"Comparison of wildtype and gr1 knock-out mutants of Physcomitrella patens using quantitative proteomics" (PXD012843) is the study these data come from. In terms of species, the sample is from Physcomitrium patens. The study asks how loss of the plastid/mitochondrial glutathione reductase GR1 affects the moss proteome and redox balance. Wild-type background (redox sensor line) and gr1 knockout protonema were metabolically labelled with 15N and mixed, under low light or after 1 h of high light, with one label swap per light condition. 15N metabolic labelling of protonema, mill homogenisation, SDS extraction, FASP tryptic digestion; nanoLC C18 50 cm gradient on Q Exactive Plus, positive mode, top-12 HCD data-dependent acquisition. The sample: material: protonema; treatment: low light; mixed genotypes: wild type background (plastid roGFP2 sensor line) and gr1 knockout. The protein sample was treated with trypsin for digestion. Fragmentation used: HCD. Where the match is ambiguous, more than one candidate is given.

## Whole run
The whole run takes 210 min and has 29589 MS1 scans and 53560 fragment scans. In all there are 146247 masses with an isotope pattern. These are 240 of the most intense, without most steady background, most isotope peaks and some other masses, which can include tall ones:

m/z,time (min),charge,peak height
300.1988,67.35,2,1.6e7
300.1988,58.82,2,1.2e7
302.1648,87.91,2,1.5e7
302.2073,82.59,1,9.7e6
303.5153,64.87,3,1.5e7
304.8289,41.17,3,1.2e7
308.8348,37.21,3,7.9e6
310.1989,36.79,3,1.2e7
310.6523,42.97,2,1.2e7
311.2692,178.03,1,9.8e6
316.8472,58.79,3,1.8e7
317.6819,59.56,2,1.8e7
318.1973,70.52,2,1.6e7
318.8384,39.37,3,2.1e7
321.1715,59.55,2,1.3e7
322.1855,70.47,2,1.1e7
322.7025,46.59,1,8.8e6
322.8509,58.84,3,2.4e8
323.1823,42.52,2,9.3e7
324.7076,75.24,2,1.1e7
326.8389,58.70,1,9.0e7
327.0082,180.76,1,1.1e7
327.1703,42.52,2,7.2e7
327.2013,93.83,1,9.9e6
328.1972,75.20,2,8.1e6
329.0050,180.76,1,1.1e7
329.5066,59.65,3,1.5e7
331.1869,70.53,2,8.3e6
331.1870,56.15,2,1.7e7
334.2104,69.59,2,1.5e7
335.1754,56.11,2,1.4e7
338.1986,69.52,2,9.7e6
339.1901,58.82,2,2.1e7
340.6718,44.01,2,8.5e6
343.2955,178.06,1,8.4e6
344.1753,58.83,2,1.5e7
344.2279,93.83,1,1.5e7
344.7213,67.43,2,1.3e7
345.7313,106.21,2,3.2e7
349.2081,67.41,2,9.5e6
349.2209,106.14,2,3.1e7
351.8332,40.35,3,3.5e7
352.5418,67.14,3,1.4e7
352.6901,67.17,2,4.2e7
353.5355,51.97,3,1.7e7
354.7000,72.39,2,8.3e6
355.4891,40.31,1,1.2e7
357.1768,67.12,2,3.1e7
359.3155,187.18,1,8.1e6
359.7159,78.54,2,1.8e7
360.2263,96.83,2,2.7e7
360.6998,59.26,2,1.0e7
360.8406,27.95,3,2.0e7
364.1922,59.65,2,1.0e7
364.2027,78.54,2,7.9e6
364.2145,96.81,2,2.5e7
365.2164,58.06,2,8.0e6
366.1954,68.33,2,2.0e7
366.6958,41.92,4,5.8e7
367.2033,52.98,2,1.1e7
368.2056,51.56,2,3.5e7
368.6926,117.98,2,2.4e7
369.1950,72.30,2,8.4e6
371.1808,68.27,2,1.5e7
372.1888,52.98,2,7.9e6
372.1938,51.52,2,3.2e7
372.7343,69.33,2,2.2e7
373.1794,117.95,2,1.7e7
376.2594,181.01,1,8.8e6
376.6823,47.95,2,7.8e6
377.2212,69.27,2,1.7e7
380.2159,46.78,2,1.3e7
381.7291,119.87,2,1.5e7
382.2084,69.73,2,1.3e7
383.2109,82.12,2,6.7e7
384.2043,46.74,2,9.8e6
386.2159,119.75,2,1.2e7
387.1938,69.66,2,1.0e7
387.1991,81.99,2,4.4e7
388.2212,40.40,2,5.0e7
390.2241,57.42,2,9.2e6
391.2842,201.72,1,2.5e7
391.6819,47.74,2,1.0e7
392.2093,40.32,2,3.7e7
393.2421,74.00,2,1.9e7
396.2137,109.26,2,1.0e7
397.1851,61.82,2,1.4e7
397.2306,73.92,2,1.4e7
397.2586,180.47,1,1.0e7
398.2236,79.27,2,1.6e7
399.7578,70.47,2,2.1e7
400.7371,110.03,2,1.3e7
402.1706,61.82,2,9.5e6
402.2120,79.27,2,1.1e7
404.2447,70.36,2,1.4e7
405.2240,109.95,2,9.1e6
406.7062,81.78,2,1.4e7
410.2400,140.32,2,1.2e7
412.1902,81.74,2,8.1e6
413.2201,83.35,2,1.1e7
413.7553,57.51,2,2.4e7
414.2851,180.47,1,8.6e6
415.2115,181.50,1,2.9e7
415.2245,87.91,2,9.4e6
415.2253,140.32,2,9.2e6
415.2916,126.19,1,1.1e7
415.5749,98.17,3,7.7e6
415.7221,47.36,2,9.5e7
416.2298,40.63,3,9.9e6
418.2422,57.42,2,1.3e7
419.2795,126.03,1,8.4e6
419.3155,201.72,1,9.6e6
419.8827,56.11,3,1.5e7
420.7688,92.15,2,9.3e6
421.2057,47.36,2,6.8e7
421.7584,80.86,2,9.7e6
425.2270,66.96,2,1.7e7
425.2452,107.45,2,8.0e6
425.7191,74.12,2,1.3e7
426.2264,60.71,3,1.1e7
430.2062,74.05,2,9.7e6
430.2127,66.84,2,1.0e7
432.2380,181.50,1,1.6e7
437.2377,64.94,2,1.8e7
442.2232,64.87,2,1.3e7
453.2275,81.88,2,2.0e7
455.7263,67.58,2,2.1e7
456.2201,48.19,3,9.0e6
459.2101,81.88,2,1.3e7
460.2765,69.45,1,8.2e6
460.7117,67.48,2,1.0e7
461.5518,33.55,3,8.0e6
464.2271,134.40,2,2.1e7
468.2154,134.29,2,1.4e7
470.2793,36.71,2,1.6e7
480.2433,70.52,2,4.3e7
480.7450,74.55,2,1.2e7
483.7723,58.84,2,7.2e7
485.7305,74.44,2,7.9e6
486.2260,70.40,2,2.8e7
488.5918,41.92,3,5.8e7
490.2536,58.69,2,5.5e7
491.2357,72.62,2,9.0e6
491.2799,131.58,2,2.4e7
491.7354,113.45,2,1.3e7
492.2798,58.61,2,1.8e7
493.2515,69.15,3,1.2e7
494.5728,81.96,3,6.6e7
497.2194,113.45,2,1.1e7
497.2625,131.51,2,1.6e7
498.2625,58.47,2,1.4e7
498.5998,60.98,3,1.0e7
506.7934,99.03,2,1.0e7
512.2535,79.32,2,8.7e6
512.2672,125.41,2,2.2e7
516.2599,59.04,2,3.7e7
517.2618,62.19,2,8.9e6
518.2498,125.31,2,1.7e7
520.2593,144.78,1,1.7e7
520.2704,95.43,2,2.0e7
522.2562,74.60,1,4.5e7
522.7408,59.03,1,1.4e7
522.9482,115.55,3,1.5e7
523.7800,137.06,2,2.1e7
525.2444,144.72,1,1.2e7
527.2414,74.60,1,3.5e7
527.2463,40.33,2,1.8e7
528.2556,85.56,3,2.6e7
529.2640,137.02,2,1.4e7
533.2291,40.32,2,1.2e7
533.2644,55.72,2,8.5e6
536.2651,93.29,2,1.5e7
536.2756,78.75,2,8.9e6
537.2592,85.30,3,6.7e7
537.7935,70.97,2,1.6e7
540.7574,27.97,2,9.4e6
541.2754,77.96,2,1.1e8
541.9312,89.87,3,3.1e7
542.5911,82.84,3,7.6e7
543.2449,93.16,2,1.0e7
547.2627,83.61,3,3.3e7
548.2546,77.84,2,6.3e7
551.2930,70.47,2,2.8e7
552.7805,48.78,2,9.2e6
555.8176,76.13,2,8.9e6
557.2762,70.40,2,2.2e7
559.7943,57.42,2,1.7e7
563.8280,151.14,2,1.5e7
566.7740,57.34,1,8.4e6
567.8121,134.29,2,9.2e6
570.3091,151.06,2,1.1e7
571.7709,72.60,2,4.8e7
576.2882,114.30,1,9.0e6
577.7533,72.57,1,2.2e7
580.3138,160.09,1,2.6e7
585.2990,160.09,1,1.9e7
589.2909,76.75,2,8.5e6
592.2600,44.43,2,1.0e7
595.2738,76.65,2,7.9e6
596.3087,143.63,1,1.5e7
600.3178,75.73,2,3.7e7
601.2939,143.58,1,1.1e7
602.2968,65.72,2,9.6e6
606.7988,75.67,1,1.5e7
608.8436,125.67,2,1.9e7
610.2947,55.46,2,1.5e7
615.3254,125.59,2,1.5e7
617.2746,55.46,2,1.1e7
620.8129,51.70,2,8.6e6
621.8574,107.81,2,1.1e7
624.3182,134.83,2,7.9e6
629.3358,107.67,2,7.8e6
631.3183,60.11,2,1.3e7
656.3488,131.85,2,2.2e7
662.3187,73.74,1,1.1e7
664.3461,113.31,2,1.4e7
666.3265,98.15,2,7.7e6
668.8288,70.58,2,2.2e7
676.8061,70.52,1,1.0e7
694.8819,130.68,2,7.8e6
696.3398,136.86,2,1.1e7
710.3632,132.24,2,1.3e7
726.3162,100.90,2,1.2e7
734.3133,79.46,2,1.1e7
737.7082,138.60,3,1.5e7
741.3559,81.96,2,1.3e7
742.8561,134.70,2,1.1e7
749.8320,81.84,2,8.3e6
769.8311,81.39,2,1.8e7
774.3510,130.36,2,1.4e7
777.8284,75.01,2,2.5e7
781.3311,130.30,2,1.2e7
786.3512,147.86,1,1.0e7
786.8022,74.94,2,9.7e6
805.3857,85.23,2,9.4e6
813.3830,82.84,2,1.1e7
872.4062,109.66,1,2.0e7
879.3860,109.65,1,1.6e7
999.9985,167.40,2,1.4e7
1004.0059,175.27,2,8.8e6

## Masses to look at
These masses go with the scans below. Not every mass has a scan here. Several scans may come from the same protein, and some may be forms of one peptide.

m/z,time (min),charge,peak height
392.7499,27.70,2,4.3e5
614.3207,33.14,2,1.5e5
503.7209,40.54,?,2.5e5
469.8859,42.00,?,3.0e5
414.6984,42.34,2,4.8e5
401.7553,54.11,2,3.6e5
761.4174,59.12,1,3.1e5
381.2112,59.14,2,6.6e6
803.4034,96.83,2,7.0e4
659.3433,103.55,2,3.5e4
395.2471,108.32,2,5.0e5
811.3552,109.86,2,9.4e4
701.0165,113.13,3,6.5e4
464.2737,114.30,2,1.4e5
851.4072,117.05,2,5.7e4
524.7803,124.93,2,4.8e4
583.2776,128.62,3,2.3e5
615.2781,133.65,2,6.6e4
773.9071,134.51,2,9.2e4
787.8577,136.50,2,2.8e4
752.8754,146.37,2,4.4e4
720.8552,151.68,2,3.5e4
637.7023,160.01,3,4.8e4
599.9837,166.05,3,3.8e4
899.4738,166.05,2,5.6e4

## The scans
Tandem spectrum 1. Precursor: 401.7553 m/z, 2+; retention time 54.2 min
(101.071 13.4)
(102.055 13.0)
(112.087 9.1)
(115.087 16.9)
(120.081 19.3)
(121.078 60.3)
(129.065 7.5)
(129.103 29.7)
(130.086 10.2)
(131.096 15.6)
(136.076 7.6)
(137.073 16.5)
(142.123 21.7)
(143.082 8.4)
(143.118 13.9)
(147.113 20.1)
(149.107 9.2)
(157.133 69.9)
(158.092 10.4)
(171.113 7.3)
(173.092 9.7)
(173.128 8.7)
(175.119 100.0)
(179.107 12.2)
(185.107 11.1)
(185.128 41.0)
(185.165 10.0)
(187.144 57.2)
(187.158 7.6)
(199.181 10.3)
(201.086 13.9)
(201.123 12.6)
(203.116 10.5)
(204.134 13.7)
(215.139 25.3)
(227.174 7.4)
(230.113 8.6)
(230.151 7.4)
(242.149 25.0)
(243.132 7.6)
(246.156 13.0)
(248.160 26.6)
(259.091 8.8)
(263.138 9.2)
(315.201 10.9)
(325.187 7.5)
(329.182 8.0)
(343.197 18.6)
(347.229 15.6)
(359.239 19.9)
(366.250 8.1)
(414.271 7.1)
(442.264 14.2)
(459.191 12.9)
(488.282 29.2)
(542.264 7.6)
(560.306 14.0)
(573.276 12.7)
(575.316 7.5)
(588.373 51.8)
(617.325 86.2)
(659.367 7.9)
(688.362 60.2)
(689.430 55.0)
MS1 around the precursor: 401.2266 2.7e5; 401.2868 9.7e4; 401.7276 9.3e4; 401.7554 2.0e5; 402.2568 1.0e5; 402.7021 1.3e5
Marked peaks: 129.10 [y1-H2O], 130.09 [y1-NH3], 147.11 [y1], 187.14 [a2], 215.14 [b2], 230.11 [TGA internal], 230.15 [y2-H2O], 242.15 [GAI internal], 248.16 [y2], 315.20 [a4], 325.19 [b4-H2O], 343.20 [b4], 347.23 [y3], 588.37 [y6]
Peptide: ITGAIVTK
Match confidence: 90%
From: Uncharacterized protein (LOC112278678, A0A2K1L860)
Likely co-fragmented peptide: LAEEIAR (2+, m/z 401.23): 175.12 [y1], 185.13 [b2], 246.16 [y2], 359.24 [y3], 488.28 [y4], 617.33 [y5], 688.36 [y6]

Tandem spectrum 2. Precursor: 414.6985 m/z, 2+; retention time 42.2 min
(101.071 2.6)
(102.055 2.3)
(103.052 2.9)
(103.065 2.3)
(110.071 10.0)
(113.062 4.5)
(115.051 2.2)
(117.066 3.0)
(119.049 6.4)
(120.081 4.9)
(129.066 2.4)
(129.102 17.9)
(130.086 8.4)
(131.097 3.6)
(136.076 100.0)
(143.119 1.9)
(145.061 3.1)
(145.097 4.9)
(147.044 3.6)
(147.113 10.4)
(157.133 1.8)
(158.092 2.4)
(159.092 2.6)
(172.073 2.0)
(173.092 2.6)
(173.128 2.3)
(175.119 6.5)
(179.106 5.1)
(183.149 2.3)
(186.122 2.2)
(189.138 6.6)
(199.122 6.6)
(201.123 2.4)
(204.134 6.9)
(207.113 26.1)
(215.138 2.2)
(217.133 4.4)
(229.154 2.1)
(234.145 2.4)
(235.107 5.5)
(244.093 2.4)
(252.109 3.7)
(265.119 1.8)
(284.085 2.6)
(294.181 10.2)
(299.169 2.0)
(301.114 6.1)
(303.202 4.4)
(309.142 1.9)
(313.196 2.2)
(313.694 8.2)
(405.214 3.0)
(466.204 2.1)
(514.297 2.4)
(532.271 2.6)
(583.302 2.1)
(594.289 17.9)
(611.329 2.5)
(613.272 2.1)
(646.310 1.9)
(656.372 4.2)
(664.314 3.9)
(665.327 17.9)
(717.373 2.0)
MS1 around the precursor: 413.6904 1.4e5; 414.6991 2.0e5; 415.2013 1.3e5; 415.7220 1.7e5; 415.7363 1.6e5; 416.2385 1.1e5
Marked peaks: 101.07 [AG-CO internal], 102.06 [immonium E], 120.08 [immonium F], 129.07 [AG internal], 129.10 [y1-H2O], 130.09 [y1-NH3], 136.08 [immonium Y], 147.11 [y1], 172.07 [GN internal], 207.11 [a2], 235.11 [b2], 244.09 [NE internal], 294.18 [y2], 301.11 [GNE internal], 405.21 [y3-H2O], 594.29 [y5], 665.33 [y6]
Peptide: YAGNEFK
Match confidence: 30%
From: 20 kDa chaperonin, chloroplastic (LOC112272813, A0A2K1IX56), if the peptide is right

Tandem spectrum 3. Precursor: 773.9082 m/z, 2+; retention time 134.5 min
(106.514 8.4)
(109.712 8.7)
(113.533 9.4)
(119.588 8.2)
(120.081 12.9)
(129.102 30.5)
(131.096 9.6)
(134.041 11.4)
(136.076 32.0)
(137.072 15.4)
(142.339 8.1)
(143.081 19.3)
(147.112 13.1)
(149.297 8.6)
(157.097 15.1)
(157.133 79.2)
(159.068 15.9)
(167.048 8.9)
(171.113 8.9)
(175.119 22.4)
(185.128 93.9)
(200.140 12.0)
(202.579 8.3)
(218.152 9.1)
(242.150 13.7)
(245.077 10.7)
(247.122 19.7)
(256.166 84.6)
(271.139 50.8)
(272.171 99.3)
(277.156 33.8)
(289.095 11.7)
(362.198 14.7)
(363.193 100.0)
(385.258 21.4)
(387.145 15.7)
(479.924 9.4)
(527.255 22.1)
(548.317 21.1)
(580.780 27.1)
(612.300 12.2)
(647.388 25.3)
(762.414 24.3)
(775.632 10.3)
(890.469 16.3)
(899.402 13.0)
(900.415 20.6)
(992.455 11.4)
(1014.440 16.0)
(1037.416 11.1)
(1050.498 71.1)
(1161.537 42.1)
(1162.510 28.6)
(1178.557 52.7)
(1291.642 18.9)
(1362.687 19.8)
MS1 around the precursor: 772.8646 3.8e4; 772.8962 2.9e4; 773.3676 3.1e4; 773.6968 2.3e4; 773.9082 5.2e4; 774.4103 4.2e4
Marked peaks: 136.08 [immonium Y], 157.13 [a2], 175.12 [y1], 185.13 [b2], 242.15 [LQ internal], 256.17 [b3], 272.17 [y2], 277.16 [YI internal], 289.10 [QC[+57.0215] internal], 385.26 [y3], 548.32 [y4], 580.78 [y9-H2O^2+], 647.39 [y5], 762.41 [y6], 890.47 [y7], 900.42 [b8], 1050.50 [y8], 1161.54 [y9-NH3], 1178.56 [y9], 1291.64 [y10], 1362.69 [y11]
Peptide: AIALQC[+57.0215]QDVYIPR
Match confidence: 99%
From: V-type proton ATPase catalytic subunit A (LOC112275512, A9RHN4)

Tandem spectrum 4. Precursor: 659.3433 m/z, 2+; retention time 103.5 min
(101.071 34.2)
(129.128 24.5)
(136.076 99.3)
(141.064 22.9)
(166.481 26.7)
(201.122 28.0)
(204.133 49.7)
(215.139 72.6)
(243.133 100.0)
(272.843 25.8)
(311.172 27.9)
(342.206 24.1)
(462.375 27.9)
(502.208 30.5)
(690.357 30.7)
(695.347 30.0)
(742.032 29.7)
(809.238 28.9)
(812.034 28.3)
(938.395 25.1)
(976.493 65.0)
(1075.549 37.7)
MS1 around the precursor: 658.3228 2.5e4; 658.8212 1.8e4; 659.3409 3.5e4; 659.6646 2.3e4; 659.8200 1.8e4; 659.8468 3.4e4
Marked peaks: 101.07 [immonium Q], 204.13 [y2], 215.14 [a2], 243.13 [b2], 342.21 [b3], 690.36 [y6], 976.49 [y9], 1075.55 [y10]
Peptide: IEVSAQNSWVGK
Match confidence: 90%
From: Triosephosphate isomerase (LOC112288984, A0A2K1JU17)

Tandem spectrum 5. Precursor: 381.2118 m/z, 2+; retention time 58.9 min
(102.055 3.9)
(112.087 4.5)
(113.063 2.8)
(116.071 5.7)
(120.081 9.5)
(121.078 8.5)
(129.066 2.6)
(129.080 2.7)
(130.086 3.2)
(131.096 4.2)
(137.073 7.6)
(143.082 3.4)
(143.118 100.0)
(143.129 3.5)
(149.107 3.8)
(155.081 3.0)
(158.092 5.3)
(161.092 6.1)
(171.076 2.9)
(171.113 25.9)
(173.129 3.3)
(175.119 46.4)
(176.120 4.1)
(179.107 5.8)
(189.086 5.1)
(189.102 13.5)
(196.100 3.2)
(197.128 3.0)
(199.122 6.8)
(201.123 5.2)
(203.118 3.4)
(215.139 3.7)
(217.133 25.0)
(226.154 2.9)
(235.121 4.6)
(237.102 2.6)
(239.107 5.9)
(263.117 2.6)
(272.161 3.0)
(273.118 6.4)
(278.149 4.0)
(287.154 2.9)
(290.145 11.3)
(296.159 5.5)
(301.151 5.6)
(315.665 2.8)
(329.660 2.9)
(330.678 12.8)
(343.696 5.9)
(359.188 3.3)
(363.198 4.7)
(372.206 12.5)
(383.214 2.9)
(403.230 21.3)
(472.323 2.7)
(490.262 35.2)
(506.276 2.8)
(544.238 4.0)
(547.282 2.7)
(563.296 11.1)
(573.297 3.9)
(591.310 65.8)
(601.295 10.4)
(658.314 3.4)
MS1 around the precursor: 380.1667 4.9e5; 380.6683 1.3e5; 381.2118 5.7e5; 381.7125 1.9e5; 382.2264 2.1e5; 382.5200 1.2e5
Marked peaks: 112.09 [immonium R-NH3], 143.12 [a2], 158.09 [y1-NH3], 161.09 [TS-CO internal], 171.08 [TS-H2O internal], 171.11 [b2], 173.13 [SI-CO internal], 175.12 [y1], 176.12 [y1 M+1], 189.09 [TS internal], 201.12 [SI internal], 272.16 [b3], 273.12 [y2-NH3], 287.15 [y5-H2O^2+], 290.15 [y2], 296.16 [y5^2+], 315.67 [y6-H2O^2+], 359.19 [b4], 372.21 [prec-H2O^2+], 403.23 [y3], 490.26 [y4], 573.30 [y5-H2O], 591.31 [y5]
Peptide: LGTSIDR
Match confidence: 95%
From: adenylate kinase (LOC112290148, A0A2K1L6U0)

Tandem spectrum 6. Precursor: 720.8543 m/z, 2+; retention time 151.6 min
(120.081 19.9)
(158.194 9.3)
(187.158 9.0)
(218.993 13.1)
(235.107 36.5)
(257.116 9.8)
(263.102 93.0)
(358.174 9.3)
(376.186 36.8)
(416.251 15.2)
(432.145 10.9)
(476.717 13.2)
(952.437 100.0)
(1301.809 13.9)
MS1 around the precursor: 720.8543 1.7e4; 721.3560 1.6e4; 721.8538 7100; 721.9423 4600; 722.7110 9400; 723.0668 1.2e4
Marked peaks: 120.08 [immonium F], 235.11 [a2], 263.10 [b2], 358.17 [b3-H2O], 376.19 [b3], 476.72 [y8^2+], 952.44 [y8]
Peptide: DFLLPSDEYSVR
Match confidence: 90%
From: Uncharacterized protein (LOC112292842, A0A2K1JBD0)

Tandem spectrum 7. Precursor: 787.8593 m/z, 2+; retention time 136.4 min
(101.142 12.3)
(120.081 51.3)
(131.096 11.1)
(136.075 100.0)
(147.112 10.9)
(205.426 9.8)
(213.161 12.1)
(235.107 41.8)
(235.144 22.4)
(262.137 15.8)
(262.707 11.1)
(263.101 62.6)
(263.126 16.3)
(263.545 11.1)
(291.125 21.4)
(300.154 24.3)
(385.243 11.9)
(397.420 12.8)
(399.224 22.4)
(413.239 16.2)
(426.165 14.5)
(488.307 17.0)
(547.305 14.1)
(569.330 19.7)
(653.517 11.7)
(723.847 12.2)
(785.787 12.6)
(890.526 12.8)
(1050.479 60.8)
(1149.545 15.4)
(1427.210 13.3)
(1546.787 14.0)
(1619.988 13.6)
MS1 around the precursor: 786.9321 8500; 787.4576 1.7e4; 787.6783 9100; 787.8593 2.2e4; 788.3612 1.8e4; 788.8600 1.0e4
Marked peaks: 120.08 [immonium F], 136.08 [immonium Y], 147.11 [y1], 213.16 [VL internal], 235.11 [a2], 263.10 [b2], 426.17 [b3], 488.31 [y4], 1050.48 [y9], 1149.55 [y10]
Peptide: DFYVGEC[+57.0215]SEVLEK
Match confidence: 90%
From: Cytochrome b5 heme-binding domain-containing protein (LOC112274689, A0A7I4CBJ3)

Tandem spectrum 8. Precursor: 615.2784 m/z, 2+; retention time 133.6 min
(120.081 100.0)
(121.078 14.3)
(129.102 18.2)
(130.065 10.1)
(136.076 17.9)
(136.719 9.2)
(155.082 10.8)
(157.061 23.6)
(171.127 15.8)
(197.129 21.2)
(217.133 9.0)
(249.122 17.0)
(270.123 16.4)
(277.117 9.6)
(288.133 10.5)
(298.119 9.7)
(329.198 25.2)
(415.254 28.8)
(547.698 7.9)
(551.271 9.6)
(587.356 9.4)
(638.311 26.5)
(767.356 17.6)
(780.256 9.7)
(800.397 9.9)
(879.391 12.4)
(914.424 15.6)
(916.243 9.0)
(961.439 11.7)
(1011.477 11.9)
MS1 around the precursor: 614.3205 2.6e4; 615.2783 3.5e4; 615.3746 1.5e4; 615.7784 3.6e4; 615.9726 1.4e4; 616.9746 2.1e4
Marked peaks: 120.08 [immonium F], 129.10 [y1-H2O], 288.13 [a2], 298.12 [b2-H2O], 638.31 [y5], 767.36 [y6], 914.42 [y7]
Peptide: EWFESFQEK
Match confidence: 90%
From: GYF domain-containing protein (LOC112289848, A0A2K1LBS8)

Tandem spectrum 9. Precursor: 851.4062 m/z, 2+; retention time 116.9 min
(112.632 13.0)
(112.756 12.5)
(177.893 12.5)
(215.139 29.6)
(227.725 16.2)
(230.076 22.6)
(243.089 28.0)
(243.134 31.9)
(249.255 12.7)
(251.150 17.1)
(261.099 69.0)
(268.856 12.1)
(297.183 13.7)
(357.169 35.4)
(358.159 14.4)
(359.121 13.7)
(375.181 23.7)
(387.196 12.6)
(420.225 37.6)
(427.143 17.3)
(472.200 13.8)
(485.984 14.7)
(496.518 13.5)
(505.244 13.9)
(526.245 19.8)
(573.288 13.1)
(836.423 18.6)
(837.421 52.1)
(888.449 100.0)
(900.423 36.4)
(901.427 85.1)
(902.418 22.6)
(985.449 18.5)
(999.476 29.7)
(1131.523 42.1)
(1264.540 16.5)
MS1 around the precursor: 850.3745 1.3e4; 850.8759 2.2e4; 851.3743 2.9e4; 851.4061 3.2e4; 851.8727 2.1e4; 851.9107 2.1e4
Marked peaks: 215.14 [a2], 243.13 [b2], 358.16 [b3], 420.23 [y3], 472.20 [b4], 888.45 [y7], 999.48 [y8-NH3], 1131.52 [y9]
Peptide: IEDNVDQPEEIC[+57.0215]IK
Match confidence: 90%
From: NAD(P)H-quinone oxidoreductase subunit J, chloroplastic (ndhJ, Q6YXQ8)

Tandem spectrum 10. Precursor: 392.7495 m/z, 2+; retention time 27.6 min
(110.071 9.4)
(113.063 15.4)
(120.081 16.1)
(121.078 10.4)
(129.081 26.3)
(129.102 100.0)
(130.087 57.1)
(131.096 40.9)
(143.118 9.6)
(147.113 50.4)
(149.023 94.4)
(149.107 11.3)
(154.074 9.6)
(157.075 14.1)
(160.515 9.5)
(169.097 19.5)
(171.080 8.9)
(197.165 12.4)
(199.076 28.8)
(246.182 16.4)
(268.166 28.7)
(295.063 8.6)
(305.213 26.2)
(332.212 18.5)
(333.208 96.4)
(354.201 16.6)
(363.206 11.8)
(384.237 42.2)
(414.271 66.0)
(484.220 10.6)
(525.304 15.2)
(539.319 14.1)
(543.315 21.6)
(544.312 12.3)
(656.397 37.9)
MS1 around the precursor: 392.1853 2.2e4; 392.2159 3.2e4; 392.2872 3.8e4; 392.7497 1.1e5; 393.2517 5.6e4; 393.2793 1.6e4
Marked peaks: 129.10 [y1-H2O], 130.09 [y1-NH3], 147.11 [y1], 246.18 [y2], 268.17 [PAV internal], 354.20 [b3-NH3], 384.24 [prec-NH3^2+], 414.27 [y4], 525.30 [y5-H2O], 539.32 [b5], 543.32 [y5], 656.40 [y6]
Peptide: KLEPAVK
Match confidence: 99%
From: 20 kDa chaperonin, chloroplastic (LOC112272813, A0A2K1IX56)

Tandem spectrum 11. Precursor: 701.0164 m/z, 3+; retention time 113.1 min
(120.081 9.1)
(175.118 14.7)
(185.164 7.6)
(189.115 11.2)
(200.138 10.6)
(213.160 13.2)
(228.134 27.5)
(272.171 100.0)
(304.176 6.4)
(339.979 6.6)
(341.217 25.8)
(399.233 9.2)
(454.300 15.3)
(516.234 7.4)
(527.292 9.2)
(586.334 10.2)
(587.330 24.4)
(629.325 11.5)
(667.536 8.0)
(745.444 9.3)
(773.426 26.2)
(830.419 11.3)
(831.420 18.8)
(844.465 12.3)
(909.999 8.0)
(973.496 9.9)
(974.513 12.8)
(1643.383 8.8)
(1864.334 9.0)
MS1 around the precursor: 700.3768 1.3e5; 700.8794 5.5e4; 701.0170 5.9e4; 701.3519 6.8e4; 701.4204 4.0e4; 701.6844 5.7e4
Marked peaks: 120.08 [immonium F], 175.12 [y1], 272.17 [y2], 399.23 [b3], 516.23 [y4], 527.29 [b4], 629.33 [y5], 773.43 [b6], 844.47 [b7], 973.50 [b8]
Peptide: RLEQFVAEQQNEIEDPR
Match confidence: 99%
From: GYF domain-containing protein (LOC112289848, A0A2K1LBS8)

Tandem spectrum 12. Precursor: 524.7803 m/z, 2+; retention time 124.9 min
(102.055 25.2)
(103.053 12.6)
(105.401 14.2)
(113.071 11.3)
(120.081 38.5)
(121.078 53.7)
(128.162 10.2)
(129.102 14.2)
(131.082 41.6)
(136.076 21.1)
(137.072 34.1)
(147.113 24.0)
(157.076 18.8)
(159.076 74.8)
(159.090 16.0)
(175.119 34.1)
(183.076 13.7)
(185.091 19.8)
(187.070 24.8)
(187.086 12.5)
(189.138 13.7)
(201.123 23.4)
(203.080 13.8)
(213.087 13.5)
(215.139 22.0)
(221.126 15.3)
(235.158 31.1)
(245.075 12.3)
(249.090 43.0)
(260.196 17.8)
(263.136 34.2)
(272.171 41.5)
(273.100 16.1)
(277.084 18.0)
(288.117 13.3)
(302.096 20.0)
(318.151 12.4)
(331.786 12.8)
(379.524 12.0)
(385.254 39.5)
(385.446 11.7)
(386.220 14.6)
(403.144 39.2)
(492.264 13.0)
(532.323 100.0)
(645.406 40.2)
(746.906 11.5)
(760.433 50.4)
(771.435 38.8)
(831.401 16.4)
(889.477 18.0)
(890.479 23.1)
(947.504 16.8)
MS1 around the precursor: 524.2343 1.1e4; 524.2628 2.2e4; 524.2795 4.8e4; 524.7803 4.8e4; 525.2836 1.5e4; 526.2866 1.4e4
Marked peaks: 102.06 [immonium E], 120.08 [immonium F], 131.08 [a2], 159.08 [b2], 175.12 [y1], 272.17 [y2], 288.12 [b3], 302.10 [GED internal], 385.25 [y3], 403.14 [b4], 532.32 [y4], 645.41 [y5], 760.43 [y6], 889.48 [y7], 890.48 [y7 M+1]
Peptide: TGEDIFLPR via the M+1 peak
Match confidence: 99%
From: DUF6817 domain-containing protein (LOC112294679, A9SDI0)

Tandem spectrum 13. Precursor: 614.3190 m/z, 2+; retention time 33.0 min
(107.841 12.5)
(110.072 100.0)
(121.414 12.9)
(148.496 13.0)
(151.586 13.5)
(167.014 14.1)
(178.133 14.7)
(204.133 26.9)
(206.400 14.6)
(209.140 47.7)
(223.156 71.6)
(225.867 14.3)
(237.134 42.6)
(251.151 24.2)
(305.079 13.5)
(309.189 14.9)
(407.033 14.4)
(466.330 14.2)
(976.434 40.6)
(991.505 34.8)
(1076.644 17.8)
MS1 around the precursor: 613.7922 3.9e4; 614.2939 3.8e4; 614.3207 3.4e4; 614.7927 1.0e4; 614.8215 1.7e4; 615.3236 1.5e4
Marked peaks: 110.07 [immonium H], 204.13 [y2], 209.14 [a2], 237.13 [b2], 991.51 [y10]
Peptide: HVIGESNSTVGK
Match confidence: 60%
From: Triosephosphate isomerase (LOC112288984, A0A2K1JU17), if the peptide is right

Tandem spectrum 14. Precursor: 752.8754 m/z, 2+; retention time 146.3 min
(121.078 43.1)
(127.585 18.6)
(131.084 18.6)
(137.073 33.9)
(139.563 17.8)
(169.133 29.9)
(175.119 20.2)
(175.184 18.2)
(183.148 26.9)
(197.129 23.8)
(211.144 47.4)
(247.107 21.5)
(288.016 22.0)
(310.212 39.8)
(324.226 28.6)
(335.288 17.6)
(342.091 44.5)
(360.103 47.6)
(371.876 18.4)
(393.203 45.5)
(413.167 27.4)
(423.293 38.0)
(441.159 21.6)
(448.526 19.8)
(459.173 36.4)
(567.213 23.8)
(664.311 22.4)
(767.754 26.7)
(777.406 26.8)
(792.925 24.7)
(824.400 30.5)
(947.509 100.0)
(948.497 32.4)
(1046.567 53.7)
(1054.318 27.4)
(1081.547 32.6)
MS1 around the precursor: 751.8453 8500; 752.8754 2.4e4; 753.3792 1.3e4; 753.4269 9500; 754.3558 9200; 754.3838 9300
Marked peaks: 342.09 [b3-H2O], 360.10 [b3], 441.16 [b4-H2O], 459.17 [b4], 664.31 [y6], 777.41 [y7], 947.51 [y9], 1046.57 [y10]
Peptide: EDDVVGLLSTDDVK
Match confidence: 90%
From: 20 kDa chaperonin, chloroplastic (LOC112272813, A0A2K1IX56)

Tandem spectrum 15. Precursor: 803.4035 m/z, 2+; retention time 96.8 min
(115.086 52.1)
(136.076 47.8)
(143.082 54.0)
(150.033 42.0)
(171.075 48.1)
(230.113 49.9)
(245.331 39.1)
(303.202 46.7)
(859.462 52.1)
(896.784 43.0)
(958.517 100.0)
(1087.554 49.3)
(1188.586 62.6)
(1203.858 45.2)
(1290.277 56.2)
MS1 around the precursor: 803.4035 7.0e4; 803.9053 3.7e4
Marked peaks: 115.09 [a2], 143.08 [b2], 230.11 [b3], 303.20 [y3], 859.46 [y8], 958.52 [y9], 1087.55 [y10]
Peptide: AASTSTEVENDVVGVK
Match confidence: 90%
From: 2-C-methyl-D-erythritol 2,4-cyclodiphosphate synthase (LOC112280433, A0A2K1KV37)

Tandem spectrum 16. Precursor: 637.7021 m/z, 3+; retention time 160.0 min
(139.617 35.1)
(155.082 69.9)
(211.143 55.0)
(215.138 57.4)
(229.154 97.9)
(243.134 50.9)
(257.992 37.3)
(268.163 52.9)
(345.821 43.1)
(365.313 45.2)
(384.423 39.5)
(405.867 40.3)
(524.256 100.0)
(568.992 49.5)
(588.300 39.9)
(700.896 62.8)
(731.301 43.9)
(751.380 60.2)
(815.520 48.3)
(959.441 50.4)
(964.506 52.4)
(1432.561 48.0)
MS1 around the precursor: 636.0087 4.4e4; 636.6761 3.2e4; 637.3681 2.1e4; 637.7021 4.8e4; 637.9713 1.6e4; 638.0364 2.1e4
Marked peaks: 215.14 [a2], 243.13 [b2], 268.16 [PGL internal], 524.26 [y4], 700.90 [y13^2+], 751.38 [y6], 964.51 [y9]
Peptide: LEPGLPLIIGGVNIPHDR via the M+1 peak
Match confidence: 90%
From: 2-C-methyl-D-erythritol 2,4-cyclodiphosphate synthase (LOC112280433, A0A2K1KV37)

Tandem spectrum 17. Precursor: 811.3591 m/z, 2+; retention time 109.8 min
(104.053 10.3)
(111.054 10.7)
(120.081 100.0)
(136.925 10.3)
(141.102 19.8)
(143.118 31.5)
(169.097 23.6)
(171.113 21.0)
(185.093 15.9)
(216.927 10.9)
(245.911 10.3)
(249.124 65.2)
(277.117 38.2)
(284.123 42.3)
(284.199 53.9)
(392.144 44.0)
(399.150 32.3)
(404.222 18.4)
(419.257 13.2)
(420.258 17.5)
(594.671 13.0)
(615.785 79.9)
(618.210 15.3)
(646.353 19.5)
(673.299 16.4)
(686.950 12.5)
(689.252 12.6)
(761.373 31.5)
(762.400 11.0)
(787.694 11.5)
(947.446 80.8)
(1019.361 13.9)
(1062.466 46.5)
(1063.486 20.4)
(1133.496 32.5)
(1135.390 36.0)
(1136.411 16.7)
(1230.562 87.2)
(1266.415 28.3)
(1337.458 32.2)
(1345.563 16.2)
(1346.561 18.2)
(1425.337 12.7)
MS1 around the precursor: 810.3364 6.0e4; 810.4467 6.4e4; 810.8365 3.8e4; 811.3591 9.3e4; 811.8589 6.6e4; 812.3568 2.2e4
Marked peaks: 120.08 [immonium F], 141.10 [PA-CO internal], 169.10 [PA internal], 249.12 [a2], 277.12 [b2], 284.12 [DPA internal], 392.14 [b3], 399.15 [DPAD internal], 404.22 [y3], 615.79 [y11^2+], 646.35 [y5], 673.30 [y12^2+], 761.37 [y6], 947.45 [y8], 1062.47 [y9], 1133.50 [y10], 1230.56 [y11], 1345.56 [y12], 1346.56 [y12 M+1]
Peptide: FEDPADGEDELTQR
Match confidence: 90%
From: V-type proton ATPase catalytic subunit A (LOC112275512, A9RHN4)

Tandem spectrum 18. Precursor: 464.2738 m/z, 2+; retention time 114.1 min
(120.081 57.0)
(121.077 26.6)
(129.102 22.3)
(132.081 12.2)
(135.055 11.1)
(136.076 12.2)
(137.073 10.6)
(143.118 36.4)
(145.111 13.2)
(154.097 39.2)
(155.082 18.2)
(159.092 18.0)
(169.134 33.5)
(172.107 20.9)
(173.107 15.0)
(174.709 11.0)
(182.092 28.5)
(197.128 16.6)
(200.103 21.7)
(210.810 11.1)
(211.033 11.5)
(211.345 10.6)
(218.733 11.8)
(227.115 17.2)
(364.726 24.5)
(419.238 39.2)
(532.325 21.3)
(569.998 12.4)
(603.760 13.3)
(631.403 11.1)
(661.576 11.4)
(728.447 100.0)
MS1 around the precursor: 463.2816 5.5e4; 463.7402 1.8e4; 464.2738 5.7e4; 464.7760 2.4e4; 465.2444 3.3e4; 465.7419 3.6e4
Marked peaks: 120.08 [immonium F], 169.13 [PV-CO internal], 172.11 [a2], 182.09 [b2-H2O], 197.13 [PV internal], 200.10 [b2], 364.73 [y6^2+], 419.24 [y3], 532.33 [y4], 728.45 [y6]
Peptide: QAPVLPFR
Match confidence: 98%
From: 2-C-methyl-D-erythritol 2,4-cyclodiphosphate synthase (LOC112280433, A0A2K1KV37)

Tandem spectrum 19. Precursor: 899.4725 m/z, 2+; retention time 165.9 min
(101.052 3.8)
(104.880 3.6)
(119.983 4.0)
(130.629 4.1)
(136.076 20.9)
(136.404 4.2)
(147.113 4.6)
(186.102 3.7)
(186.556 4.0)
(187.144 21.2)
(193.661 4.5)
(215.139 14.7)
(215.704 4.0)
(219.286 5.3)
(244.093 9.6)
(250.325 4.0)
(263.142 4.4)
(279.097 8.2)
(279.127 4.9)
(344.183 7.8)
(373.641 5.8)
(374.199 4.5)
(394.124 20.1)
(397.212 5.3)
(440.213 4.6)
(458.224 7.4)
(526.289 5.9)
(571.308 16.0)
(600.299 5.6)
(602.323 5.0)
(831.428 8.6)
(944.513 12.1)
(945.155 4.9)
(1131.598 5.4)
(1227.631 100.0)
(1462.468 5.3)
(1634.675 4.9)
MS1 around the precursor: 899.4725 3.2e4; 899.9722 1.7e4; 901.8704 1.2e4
Marked peaks: 187.14 [a2], 215.14 [b2], 244.09 [EN internal], 344.18 [b3], 440.21 [b4-H2O], 458.22 [b4], 571.31 [b5], 602.32 [y5], 831.43 [y8], 944.51 [y9], 1227.63 [y12]
Peptide: TLENLPADLASAIQEGR
Match confidence: 90%
From: Uncharacterized protein (LOC112278678, A0A2K1L860)

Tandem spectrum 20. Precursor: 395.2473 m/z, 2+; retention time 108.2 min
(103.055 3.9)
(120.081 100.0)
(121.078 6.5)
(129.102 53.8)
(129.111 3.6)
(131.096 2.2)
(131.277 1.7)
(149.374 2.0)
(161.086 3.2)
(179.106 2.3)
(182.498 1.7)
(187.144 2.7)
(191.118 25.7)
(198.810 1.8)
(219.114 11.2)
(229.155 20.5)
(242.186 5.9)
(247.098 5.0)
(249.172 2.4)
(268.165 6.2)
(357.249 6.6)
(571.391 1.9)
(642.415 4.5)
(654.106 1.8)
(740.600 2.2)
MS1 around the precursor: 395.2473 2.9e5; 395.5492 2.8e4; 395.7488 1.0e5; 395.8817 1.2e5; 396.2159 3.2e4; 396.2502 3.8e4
Marked peaks: 120.08 [immonium F], 191.12 [a2], 219.11 [b2], 229.16 [y2], 242.19 [LK internal], 357.25 [y3], 571.39 [y5], 642.42 [y6]
Peptide: FATLKPL
Match confidence: 95%
From: 20 kDa chaperonin, chloroplastic (LOC112272813, A0A2K1IX56)

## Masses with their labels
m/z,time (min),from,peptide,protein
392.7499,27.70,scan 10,KLEPAVK,"20 kDa chaperonin, chloroplastic (A0A2K1IX56)"
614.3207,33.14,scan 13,HVIGESNSTVGK (uncertain),"Triosephosphate isomerase (A0A2K1JU17), if the peptide is right"
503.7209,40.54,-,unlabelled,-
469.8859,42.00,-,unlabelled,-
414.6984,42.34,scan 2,YAGNEFK (only a guess),"20 kDa chaperonin, chloroplastic (A0A2K1IX56), if the peptide is right"
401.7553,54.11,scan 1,ITGAIVTK,Uncharacterized protein (A0A2K1L860)
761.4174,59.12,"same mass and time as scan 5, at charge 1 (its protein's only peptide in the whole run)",LGTSIDR,adenylate kinase (A0A2K1L6U0) (rests on one peptide)
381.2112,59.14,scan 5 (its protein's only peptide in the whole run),LGTSIDR,adenylate kinase (A0A2K1L6U0) (rests on one peptide)
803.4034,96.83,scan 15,AASTSTEVENDVVGVK,"2-C-methyl-D-erythritol 2,4-cyclodiphosphate synthase (A0A2K1KV37)"
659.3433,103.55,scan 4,IEVSAQNSWVGK,Triosephosphate isomerase (A0A2K1JU17)
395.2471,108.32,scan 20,FATLKPL,"20 kDa chaperonin, chloroplastic (A0A2K1IX56)"
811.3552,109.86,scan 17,FEDPADGEDELTQR,V-type proton ATPase catalytic subunit A (A9RHN4)
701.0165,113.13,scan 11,RLEQFVAEQQNEIEDPR,GYF domain-containing protein (A0A2K1LBS8)
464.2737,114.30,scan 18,QAPVLPFR,"2-C-methyl-D-erythritol 2,4-cyclodiphosphate synthase (A0A2K1KV37)"
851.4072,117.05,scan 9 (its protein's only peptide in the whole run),IEDNVDQPEEIC[+57.0215]IK,ndhJ (rests on one peptide)
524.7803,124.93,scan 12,TGEDIFLPR via the M+1 peak,DUF6817 domain-containing protein (A9SDI0)
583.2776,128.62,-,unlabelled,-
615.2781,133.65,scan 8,EWFESFQEK,GYF domain-containing protein (A0A2K1LBS8)
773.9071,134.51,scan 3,AIALQC[+57.0215]QDVYIPR,V-type proton ATPase catalytic subunit A (A9RHN4)
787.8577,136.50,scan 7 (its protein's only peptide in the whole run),DFYVGEC[+57.0215]SEVLEK,Cytochrome b5 heme-binding domain-containing protein (A0A7I4CBJ3) (rests on one peptide)
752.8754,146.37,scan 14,EDDVVGLLSTDDVK,"20 kDa chaperonin, chloroplastic (A0A2K1IX56)"
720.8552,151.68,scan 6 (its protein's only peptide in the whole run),DFLLPSDEYSVR,Uncharacterized protein (A0A2K1JBD0) (rests on one peptide)
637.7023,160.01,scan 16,LEPGLPLIIGGVNIPHDR via the M+1 peak,"2-C-methyl-D-erythritol 2,4-cyclodiphosphate synthase (A0A2K1KV37)"
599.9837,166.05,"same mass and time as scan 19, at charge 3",TLENLPADLASAIQEGR,Uncharacterized protein (A0A2K1L860)
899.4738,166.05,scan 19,TLENLPADLASAIQEGR,Uncharacterized protein (A0A2K1L860)

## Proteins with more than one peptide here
- Scans 1 and 19: 2 peptides of Uncharacterized protein (LOC112278678, A0A2K1L860). These scans cover residues 129-153 of its 425 residues.
- Scans 3 and 17: 2 peptides of V-type proton ATPase catalytic subunit A (LOC112275512, A9RHN4). These scans cover residues 111-123 and 590-603 of its 623 residues.
- Scans 8 and 11: 2 peptides of GYF domain-containing protein (LOC112289848, A0A2K1LBS8). These scans cover residues 40-56 and 415-423 of its 445 residues.
- Scans 10, 14 and 20: 3 peptides of 20 kDa chaperonin, chloroplastic (LOC112272813, A0A2K1IX56). These scans cover residues 60-66, 113-119 and 146-159 of its 254 residues. Scan 2 may belong here too.
- Scans 15, 16 and 18: 3 peptides of 2-C-methyl-D-erythritol 2,4-cyclodiphosphate synthase (LOC112280433, A0A2K1KV37). These scans cover residues 73-96 and 106-123 of its 251 residues.